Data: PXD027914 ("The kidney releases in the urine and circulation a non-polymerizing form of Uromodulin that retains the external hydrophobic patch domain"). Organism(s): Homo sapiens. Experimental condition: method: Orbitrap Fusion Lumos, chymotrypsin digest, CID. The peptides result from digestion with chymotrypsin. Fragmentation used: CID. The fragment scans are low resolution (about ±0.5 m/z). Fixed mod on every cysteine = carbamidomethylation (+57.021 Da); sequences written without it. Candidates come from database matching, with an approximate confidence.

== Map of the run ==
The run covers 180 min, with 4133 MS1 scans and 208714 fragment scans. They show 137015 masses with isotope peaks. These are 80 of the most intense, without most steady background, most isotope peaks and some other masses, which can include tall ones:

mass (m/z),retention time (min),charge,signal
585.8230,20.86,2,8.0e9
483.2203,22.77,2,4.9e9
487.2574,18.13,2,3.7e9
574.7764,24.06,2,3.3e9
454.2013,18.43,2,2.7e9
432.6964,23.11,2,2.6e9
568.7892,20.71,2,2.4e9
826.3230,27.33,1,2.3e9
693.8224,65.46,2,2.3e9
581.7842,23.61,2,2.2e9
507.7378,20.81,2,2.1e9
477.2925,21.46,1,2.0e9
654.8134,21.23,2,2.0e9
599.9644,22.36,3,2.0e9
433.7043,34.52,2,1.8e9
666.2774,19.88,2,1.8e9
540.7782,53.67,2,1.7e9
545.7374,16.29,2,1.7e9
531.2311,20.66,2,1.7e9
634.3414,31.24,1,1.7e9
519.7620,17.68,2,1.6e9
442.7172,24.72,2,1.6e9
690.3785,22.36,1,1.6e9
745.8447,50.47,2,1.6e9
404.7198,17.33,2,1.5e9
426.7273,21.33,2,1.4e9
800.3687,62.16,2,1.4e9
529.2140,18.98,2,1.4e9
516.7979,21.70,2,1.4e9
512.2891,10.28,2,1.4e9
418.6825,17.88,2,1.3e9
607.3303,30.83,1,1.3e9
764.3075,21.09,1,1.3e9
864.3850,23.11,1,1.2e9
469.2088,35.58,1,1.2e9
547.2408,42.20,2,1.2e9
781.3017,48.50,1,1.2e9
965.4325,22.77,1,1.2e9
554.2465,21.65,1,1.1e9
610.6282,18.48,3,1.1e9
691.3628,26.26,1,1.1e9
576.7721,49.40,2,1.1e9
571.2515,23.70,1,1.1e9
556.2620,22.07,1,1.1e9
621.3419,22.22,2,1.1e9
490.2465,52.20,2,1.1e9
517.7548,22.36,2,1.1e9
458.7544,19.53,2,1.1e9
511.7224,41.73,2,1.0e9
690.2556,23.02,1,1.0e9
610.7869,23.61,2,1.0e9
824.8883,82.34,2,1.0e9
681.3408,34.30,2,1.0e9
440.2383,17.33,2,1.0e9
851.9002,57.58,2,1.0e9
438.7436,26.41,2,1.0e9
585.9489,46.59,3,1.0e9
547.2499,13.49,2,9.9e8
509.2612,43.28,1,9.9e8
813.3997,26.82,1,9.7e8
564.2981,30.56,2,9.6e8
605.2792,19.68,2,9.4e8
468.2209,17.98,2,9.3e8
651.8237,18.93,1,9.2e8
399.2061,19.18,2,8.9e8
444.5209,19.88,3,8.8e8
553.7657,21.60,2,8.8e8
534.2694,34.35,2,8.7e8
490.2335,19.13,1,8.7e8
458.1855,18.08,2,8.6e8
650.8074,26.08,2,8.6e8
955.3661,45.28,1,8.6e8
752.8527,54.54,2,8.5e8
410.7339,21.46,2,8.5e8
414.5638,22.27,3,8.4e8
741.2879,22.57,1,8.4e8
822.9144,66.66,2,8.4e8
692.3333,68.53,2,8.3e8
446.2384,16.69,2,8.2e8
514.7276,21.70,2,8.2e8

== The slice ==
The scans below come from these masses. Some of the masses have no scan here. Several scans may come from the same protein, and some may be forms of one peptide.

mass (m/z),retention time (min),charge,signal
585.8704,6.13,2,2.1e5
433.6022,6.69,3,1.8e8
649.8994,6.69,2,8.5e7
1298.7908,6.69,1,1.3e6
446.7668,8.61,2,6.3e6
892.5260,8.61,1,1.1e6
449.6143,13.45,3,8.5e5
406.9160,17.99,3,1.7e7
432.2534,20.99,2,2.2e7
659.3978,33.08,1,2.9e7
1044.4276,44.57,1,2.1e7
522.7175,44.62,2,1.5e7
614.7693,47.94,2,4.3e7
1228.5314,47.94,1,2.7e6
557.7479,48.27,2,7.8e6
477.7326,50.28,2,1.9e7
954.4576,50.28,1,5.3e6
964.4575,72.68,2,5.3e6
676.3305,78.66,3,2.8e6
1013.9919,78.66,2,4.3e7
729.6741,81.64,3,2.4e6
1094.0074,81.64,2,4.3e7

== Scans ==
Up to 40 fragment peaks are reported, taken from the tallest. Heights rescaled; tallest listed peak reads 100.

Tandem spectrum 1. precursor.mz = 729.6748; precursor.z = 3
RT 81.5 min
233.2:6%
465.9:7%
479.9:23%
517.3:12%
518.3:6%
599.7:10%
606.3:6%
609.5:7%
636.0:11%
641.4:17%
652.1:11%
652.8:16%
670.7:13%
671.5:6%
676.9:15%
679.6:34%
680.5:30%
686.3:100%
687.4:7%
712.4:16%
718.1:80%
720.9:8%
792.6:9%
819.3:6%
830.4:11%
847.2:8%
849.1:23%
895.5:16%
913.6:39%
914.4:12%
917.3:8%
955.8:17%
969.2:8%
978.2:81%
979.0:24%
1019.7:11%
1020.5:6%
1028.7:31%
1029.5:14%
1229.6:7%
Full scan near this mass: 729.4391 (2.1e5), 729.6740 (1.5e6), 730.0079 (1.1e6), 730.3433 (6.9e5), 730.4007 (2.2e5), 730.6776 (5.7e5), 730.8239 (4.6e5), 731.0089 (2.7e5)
Annotated peaks:
233.2,y2+
479.9,b8++
606.3,y11-H2O++
636.0,b11++
670.7,b12-H2O++ or b12-NH3++
679.6,b12++
712.4,b6-H2O+
792.6,b14++
830.4,y7+
847.2,y15-H2O++
849.1,b15++
913.6,b16++
917.3,y8+
969.2,b17-H2O++
978.2,b17++
1019.7,b18-H2O++
1028.7,b18++
1229.6,y11+
Best hit: CVGCPRDIPTNSPELEETL 0.90
Source protein: Kininogen-1 (KNG1, P01042)

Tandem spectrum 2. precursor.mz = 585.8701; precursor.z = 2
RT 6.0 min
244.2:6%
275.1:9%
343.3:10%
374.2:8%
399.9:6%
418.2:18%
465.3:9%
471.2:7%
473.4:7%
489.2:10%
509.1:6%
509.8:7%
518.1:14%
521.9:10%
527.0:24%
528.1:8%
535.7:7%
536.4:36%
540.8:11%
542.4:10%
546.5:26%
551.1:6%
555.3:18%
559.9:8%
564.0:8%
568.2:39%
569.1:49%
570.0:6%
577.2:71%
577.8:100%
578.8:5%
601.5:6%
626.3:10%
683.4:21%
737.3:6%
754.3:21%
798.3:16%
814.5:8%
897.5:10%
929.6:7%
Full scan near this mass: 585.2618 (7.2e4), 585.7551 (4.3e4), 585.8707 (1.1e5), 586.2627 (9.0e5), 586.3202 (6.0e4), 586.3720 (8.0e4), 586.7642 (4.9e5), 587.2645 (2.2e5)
Annotated peaks:
465.3,y8++
471.2,b4+
473.4,y4+
521.9,y9++
542.4,a5+
577.2,precursor-H2O++
577.8,precursor-NH3++
601.5,y5+
683.4,y6-NH3+
814.5,y7+
897.5,b8+
929.6,y8+
Best hit: KIDNVKKARV 0.99
Source protein: Kininogen-1 (KNG1, P01042)

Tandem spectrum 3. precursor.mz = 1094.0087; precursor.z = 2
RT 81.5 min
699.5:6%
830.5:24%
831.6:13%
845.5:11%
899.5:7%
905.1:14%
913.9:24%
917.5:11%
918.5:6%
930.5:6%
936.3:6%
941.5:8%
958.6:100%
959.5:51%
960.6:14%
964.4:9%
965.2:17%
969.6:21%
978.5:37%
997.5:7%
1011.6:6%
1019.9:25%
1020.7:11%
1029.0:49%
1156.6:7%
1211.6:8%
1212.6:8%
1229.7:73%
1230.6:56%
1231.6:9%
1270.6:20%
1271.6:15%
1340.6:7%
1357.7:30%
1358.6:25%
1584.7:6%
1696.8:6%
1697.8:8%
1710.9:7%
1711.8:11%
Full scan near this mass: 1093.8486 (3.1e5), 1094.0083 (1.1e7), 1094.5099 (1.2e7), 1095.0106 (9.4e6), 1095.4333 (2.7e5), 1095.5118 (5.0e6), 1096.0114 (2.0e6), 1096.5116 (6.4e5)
Same neutral mass as scan 1, in a different charge state and at about the same time. Shared peaks include that scan's y7+, y8+ and y11+.
Annotated peaks:
830.5,y7+
831.6,y7+ M+1
845.5,b7+
899.5,y8-H2O+
917.5,y8+
918.5,y8+ M+1
930.5,a8+
936.3,y16++
941.5,b8-NH3+
958.6,b8+
959.5,b8+ M+1
1156.6,b10+
1211.6,y11-H2O+
1212.6,y11-NH3+
1229.7,y11+
1230.6,y11+ M+1
1270.6,b11+
1271.6,b11+ M+1
1340.6,b12-NH3+
1357.7,b12+
1358.6,b12+ M+1
1696.8,b15+
1697.8,b15+ M+1
1710.9,y15+
Best hit: CVGCPRDIPTNSPELEETL 0.99
Source protein: Kininogen-1 (KNG1, P01042)

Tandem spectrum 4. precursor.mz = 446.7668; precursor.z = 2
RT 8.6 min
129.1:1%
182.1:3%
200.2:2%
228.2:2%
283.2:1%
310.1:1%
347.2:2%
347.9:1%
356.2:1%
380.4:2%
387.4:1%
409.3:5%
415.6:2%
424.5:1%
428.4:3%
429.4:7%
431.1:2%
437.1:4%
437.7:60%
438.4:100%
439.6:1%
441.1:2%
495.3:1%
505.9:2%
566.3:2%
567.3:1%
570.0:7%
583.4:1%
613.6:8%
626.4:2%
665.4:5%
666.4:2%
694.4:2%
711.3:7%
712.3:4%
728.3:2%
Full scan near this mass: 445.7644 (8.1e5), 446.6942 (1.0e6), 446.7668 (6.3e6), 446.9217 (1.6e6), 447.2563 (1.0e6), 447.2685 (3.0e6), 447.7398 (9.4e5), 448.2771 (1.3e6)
Annotated peaks:
182.1,y1+
437.7,precursor-H2O++
665.4,y6+
666.4,y6+ M+1
Best hit: QVVAGKKY 0.99
Source protein: Kininogen-1 (KNG1, P01042)

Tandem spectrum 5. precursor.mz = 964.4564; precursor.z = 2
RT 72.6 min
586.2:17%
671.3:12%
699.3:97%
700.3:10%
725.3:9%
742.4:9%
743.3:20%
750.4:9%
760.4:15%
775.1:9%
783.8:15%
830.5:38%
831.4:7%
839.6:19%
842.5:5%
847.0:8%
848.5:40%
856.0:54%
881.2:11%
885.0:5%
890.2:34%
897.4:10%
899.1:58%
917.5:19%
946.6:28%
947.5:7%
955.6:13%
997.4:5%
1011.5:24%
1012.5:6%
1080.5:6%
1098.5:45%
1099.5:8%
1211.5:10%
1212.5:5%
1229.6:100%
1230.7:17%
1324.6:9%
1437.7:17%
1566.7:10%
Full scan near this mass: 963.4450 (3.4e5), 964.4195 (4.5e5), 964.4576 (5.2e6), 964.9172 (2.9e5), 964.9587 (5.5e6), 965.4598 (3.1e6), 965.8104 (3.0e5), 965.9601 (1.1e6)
Compared with scan 1, this peptide measures about 259.10 Da lighter. Recurring here: scan 1's y7+, y8+ and y11+. Shifted by that mass, divided by the ion's charge: scan 1's b16++ to 783.8 (b14++ here), b17++ to 848.5 (b15++ here), b18++ to 899.1 (b16++ here).
Annotated peaks:
586.2,b5+
671.3,a6+
699.3,b6+
700.3,b6+ M+1
783.8,b14++
830.5,y7+
831.4,y7+ M+1
847.0,y15-H2O++
848.5,b15++
856.0,y15++
897.4,b8+
899.1,b16++
917.5,y8+
955.6,precursor-H2O++
1011.5,b9+
1012.5,b9+ M+1
1080.5,b10-H2O+
1098.5,b10+
1099.5,b10+ M+1
1211.5,y11-H2O+
1229.6,y11+
1230.7,y11+ M+1
1324.6,b12+
1437.7,b13+
1566.7,b14+
Best hit: GCPRDIPTNSPELEETL 0.99
Source protein: Kininogen-1 (KNG1, P01042)

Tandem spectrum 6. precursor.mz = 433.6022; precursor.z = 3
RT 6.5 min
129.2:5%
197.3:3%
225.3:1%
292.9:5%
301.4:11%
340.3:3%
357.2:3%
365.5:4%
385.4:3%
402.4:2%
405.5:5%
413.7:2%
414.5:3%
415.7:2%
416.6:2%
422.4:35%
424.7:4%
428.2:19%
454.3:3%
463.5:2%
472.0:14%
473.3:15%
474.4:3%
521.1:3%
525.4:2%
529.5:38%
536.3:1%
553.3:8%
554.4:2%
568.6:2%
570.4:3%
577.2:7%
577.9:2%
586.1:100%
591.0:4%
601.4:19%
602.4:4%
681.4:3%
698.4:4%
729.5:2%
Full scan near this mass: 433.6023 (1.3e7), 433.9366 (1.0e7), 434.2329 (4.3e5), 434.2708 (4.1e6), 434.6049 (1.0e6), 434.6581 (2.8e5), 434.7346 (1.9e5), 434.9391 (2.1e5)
Compared with scan 2, this peptide measures about 128.06 Da heavier. Moved by the same mass, divided by the ion's charge: that scan's y4+ to 601.4 (y5+ here), y5+ to 729.5 (y6+ here), y8++ to 529.5 (y9++ here), y9++ to 586.1 (y10++ here).
Annotated peaks:
301.4,y5++
340.3,b3-NH3+
357.2,b3+
365.5,y6++
413.7,b7++
454.3,b4-NH3+
472.0,y8++
473.3,y4+
474.4,y4+ M+1
529.5,y9++
570.4,b5+
586.1,y10++
601.4,y5+
602.4,y5+ M+1
698.4,b6+
729.5,y6+
Best hit: KIDNVKKARVQ 0.99
Source protein: Kininogen-1 (KNG1, P01042)

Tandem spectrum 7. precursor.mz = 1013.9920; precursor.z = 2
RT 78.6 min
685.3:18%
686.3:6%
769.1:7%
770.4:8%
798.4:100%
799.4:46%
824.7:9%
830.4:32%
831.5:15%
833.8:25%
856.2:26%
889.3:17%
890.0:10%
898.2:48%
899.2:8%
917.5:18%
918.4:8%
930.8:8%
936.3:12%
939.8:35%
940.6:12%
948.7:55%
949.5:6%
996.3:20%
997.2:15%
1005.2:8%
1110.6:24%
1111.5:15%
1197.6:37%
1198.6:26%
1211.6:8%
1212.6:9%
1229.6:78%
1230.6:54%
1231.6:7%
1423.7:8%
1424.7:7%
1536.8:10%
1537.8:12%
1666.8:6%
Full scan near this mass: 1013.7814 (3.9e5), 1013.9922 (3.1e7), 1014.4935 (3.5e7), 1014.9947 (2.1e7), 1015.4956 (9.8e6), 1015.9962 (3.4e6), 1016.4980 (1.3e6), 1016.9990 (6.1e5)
Relative to scan 5, the neutral mass is about 99.07 Da heavier. The peaks in common include that scan's y7+, y8+, y11+ and y15++. Moved by the same mass: scan 5's b5+ to 685.3 (b6+ here), b6+ to 798.4 (b7+ here), b9+ to 1110.6 (b10+ here), b10+ to 1197.6 (b11+ here), b12+ to 1423.7 (b13+ here).
Annotated peaks:
685.3,b6+
686.3,b6+ M+1
769.1,b14++
770.4,a7+
798.4,b7+
799.4,b7+ M+1
830.4,y7+
831.5,y7+ M+1
856.2,y15++
898.2,b16++
917.5,y8+
918.4,y8+ M+1
936.3,y16++
948.7,b17++
1005.2,precursor-H2O++
1110.6,b10+
1111.5,b10+ M+1
1197.6,b11+
1198.6,b11+ M+1
1211.6,y11-H2O+
1212.6,y11-NH3+
1229.6,y11+
1230.6,y11+ M+1
1423.7,b13+
1424.7,b13+ M+1
1536.8,b14+
1537.8,b14+ M+1
Best hit: VGCPRDIPTNSPELEETL 0.99
Source protein: Kininogen-1 (KNG1, P01042)

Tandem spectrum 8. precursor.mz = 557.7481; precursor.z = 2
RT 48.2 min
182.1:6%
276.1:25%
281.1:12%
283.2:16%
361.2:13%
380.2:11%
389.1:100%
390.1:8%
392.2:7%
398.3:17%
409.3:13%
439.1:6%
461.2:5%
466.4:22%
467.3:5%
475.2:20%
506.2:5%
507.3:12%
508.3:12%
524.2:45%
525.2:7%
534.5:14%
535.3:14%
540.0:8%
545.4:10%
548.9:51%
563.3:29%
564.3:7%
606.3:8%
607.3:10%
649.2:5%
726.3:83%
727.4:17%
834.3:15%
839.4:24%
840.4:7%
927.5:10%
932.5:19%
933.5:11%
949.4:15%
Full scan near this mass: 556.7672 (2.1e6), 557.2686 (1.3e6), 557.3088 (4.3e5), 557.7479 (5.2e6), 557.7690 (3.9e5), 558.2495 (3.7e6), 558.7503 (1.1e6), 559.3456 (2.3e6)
Annotated peaks:
276.1,b2+
281.1,y2+
361.2,a3+
389.1,b3+
390.1,b3+ M+1
392.2,y3-NH3+
409.3,y3+
475.2,b8++
524.2,a4+
545.4,y5-H2O+
548.9,precursor-H2O++
563.3,y5+
564.3,y5+ M+1
649.2,b5+
726.3,y6+
727.4,y6+ M+1
834.3,b7+
839.4,y7+
840.4,y7+ M+1
932.5,b8-NH3+
933.5,b8-NH3+ M+1
949.4,b8+
Best hit: CDIYPGKDF 0.99
Source protein: Kininogen-1 (KNG1, P01042)

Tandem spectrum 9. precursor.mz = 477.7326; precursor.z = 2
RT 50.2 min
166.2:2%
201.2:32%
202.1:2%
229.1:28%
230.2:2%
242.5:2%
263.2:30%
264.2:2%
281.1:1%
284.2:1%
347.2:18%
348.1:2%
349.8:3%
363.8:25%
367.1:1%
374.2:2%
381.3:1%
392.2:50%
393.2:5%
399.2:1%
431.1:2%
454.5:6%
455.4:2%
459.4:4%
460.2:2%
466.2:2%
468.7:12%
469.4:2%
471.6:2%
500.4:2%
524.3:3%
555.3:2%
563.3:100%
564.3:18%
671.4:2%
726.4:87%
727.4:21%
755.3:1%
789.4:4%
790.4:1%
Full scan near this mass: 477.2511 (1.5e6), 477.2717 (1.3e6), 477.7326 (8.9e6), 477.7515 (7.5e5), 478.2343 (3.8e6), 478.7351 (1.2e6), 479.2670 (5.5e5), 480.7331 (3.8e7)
Relative to scan 8, this peptide measures about 160.03 Da lighter. Recurring here: that scan's y2+, y5+ and y6+. Shifted by that mass: scan 8's b3+ to 229.1 (b2+ here), b8+ to 789.4 (b7+ here).
Annotated peaks:
166.2,y1+
201.2,a2+
229.1,b2+
281.1,y2+
363.8,y6++
392.2,b3+
393.2,b3+ M+1
466.2,y4+
468.7,precursor-H2O++
563.3,y5+
564.3,y5+ M+1
726.4,y6+
727.4,y6+ M+1
789.4,b7+
790.4,b7+ M+1
Best hit: DIYPGKDF 0.99
Source protein: Kininogen-1 (KNG1, P01042)

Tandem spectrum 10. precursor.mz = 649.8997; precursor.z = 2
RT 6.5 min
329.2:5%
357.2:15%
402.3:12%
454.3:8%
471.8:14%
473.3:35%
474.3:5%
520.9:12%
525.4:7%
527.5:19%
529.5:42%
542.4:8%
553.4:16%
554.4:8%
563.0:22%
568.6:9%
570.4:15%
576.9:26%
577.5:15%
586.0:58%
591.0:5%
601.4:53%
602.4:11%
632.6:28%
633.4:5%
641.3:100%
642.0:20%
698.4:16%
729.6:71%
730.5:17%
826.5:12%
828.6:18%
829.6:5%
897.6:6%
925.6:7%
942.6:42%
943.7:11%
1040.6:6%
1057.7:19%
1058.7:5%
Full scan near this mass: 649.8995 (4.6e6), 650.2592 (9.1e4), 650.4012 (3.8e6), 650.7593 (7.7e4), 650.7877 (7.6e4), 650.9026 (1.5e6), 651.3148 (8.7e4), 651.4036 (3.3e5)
Same neutral mass as scan 6, in a different charge state and at about the same time. The peaks in common include scan 6's b5+, b6+, y4+, y5+, y6+, y8++, y9++ and y10++.
Annotated peaks:
329.2,a3+
357.2,b3+
402.3,y3+
454.3,b4-NH3+
471.8,y8++
473.3,y4+
474.3,y4+ M+1
527.5,b9++
529.5,y9++
542.4,a5+
553.4,b5-NH3+
570.4,b5+
576.9,b10++ or y10-H2O++
586.0,y10++
601.4,y5+
602.4,y5+ M+1
641.3,precursor-H2O++
698.4,b6+
729.6,y6+
730.5,y6+ M+1
826.5,b7+
828.6,y7+
829.6,y7+ M+1
897.6,b8+
925.6,y8-NH3+
942.6,y8+
943.7,y8+ M+1
1040.6,y9-NH3+
1057.7,y9+
1058.7,y9+ M+1
Best hit: KIDNVKKARVQ 0.99
Source protein: Kininogen-1 (KNG1, P01042)

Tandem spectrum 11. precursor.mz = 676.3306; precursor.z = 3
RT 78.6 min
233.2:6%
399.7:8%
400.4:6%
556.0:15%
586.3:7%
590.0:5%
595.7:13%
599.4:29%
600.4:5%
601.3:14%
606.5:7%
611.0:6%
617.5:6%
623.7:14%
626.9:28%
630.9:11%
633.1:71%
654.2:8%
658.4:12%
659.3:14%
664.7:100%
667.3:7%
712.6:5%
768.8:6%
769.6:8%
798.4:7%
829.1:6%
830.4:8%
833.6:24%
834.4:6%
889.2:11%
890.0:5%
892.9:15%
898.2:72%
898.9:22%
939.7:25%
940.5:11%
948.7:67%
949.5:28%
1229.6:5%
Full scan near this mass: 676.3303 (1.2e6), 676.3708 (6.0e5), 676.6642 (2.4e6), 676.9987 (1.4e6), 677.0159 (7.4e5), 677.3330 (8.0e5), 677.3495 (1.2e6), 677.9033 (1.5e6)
The same neutral mass as scan 7, in a different charge state and at about the same time. The peaks in common include scan 7's b7+, b14++, b16++, b17++, y7+ and y11+.
Annotated peaks:
233.2,y2+
399.7,b7++
556.0,b10++
586.3,y5-H2O+
599.4,b11++
606.5,y11-H2O++
667.3,b6-H2O+
712.6,b13++
768.8,b14++
798.4,b7+
830.4,y7+
833.6,b15++
898.2,b16++
939.7,b17-H2O++
948.7,b17++
1229.6,y11+
Best hit: VGCPRDIPTNSPELEETL 0.90
Source protein: Kininogen-1 (KNG1, P01042)

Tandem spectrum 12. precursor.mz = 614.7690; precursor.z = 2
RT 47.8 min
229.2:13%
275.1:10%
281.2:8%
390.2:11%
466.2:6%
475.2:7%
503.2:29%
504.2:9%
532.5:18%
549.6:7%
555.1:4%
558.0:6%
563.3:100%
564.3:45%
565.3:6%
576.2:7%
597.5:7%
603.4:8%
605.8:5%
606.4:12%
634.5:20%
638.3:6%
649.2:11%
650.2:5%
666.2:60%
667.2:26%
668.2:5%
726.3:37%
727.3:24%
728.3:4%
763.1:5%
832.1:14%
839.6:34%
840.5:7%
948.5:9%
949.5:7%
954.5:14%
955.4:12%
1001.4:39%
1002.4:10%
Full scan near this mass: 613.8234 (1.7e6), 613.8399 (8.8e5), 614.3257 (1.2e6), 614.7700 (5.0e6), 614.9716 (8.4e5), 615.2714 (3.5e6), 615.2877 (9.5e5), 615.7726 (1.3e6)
Relative to scan 8, this peptide measures about 114.04 Da heavier. Shared peaks include scan 8's y2+, y5+, y6+ and y7+. Shifted by that mass, divided by the ion's charge: scan 8's b2+ to 390.2 (b3+ here), b3+ to 503.2 (b4+ here), b7+ to 948.5 (b8+ here), b8++ to 532.5 (b9++ here).
Annotated peaks:
275.1,b2+
281.2,y2+
390.2,b3+
466.2,y4+
475.2,a4+
503.2,b4+
504.2,b4+ M+1
532.5,b9++
563.3,y5+
564.3,y5+ M+1
605.8,precursor-H2O++
638.3,a5+
649.2,b5-NH3+
650.2,b5-NH3+ M+1
666.2,b5+
667.2,b5+ M+1
726.3,y6+
839.6,y7+
840.5,y7+ M+1
948.5,b8+
949.5,b8+ M+1
954.5,y8+
Best hit: NCDIYPGKDF 0.99
Source protein: Kininogen-1 (KNG1, P01042)

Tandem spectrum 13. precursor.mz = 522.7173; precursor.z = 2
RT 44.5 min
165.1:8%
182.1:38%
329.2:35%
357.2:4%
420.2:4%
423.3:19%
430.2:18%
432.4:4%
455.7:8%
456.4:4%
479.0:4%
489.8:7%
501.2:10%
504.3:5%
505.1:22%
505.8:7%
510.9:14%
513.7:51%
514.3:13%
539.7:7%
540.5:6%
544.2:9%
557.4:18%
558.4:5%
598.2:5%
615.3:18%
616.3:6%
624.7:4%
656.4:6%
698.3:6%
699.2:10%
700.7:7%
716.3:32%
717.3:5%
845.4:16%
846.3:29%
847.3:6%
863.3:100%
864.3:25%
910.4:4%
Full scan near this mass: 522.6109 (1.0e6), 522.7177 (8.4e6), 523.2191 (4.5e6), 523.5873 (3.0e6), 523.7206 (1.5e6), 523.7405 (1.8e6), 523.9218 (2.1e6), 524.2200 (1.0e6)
Annotated peaks:
165.1,y1-NH3+
182.1,y1+
329.2,y2+
430.2,y3+
501.2,y4+
513.7,precursor-H2O++
544.2,b5+
615.3,b6+
698.3,b7-H2O+
699.2,b7-NH3+
716.3,b7+
717.3,b7+ M+1
845.4,b8-H2O+
846.3,b8-NH3+
847.3,b8-NH3+ M+1
863.3,b8+
864.3,b8+ M+1
Best hit: NAENN(deam)ATFY 0.90; or N(deam)AENNATFY 0.05
Same sequence; the site is what is uncertain.
Source protein: Kininogen-1 (KNG1, P01042)

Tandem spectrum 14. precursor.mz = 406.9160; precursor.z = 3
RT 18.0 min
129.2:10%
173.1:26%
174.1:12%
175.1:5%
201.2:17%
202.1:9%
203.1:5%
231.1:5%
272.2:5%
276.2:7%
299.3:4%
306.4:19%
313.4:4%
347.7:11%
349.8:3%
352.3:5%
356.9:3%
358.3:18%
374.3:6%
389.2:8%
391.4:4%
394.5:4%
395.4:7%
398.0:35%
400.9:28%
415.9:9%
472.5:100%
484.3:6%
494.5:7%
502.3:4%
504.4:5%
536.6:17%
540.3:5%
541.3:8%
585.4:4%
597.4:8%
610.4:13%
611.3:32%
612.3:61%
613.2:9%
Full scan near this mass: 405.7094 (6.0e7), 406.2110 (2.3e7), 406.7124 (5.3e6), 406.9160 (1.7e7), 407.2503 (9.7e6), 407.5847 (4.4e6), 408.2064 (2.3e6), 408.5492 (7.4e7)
Annotated peaks:
201.2,y5+++
276.2,b2+
358.3,y6++ or y9+++
374.3,y3+
389.2,b3+
400.9,precursor-H2O+++
415.9,y7++
472.5,y8++
502.3,y4+
504.4,b4+
536.6,y9++
Best hit: FKIDNVKKAR 0.99
Source protein: Kininogen-1 (KNG1, P01042)

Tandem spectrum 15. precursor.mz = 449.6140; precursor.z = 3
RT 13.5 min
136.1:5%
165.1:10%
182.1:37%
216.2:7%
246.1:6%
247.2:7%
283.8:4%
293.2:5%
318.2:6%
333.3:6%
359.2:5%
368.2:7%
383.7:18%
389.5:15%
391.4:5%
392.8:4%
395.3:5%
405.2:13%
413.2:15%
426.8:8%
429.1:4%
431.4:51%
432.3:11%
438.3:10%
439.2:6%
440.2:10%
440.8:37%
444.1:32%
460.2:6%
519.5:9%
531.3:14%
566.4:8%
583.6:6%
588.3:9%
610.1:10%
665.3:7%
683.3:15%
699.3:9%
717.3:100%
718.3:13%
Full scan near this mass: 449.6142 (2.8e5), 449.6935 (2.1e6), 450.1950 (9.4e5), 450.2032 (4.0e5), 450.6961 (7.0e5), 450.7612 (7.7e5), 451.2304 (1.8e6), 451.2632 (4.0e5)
Annotated peaks:
136.1,immonium Y
182.1,y1+
293.2,y2-NH3+
389.5,b11+++
391.4,b7++
426.8,b8++
438.3,y3+
519.5,b10++
566.4,y5+
610.1,y11++
665.3,y6+
Best hit: KARVQVVAGKKY 0.99
Source protein: Kininogen-1 (KNG1, P01042)

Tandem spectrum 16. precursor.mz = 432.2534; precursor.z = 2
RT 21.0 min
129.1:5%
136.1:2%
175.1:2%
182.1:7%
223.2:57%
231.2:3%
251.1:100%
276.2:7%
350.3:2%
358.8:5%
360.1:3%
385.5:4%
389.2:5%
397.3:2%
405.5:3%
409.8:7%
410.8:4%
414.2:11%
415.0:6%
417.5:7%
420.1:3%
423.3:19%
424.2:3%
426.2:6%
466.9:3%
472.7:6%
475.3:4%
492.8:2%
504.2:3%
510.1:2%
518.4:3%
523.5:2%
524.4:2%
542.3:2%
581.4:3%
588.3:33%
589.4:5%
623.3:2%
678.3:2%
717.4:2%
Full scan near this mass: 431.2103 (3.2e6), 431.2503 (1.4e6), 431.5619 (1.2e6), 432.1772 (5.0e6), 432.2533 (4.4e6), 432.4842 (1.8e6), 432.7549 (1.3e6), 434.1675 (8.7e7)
Relative to scan 14, the neutral mass is about 355.23 Da lighter. Recurring here: that scan's b2+, b3+ and b4+. Shifted by that mass, divided by the ion's charge: that scan's y9++ to 358.8 (y6++ here).
Annotated peaks:
129.1,y1-H2O+
276.2,b2+
358.8,y6++
360.1,y3+
389.2,b3+
423.3,precursor-H2O++
475.3,y4+
504.2,b4+
588.3,y5+
589.4,y5+ M+1
717.4,b6+
Best hit: FKIDNVK 0.98
Source protein: Kininogen-1 (KNG1, P01042)

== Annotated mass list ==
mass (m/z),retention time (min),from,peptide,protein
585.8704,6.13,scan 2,KIDNVKKARV,KNG1
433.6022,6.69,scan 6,KIDNVKKARVQ,KNG1
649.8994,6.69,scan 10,KIDNVKKARVQ,KNG1
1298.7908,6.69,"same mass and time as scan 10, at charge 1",KIDNVKKARVQ,KNG1
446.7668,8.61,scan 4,QVVAGKKY,KNG1
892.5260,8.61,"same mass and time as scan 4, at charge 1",QVVAGKKY,KNG1
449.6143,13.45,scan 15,KARVQVVAGKKY,KNG1
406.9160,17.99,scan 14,FKIDNVKKAR,KNG1
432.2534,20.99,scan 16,FKIDNVK,KNG1
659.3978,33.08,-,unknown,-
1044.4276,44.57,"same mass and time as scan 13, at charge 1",NAENN(deam)ATFY (site uncertain),KNG1
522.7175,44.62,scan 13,NAENN(deam)ATFY (site uncertain),KNG1
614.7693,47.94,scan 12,NCDIYPGKDF,KNG1
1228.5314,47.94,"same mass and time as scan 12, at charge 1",NCDIYPGKDF,KNG1
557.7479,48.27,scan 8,CDIYPGKDF,KNG1
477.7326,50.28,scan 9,DIYPGKDF,KNG1
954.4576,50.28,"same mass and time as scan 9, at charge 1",DIYPGKDF,KNG1
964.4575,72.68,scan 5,GCPRDIPTNSPELEETL,KNG1
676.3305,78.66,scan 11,VGCPRDIPTNSPELEETL,KNG1
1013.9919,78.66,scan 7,VGCPRDIPTNSPELEETL,KNG1
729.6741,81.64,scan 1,CVGCPRDIPTNSPELEETL,KNG1
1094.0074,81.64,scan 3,CVGCPRDIPTNSPELEETL,KNG1

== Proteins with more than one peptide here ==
- Scans 1, 2, 3, 4, 5, 6, 7, 8, 9, 10, 11, 12, 13, 14, 15 and 16: 13 peptides of Kininogen-1 (KNG1, P01042). These scans cover residues 247-256, 264-282 and 290-317 of its 644 residues.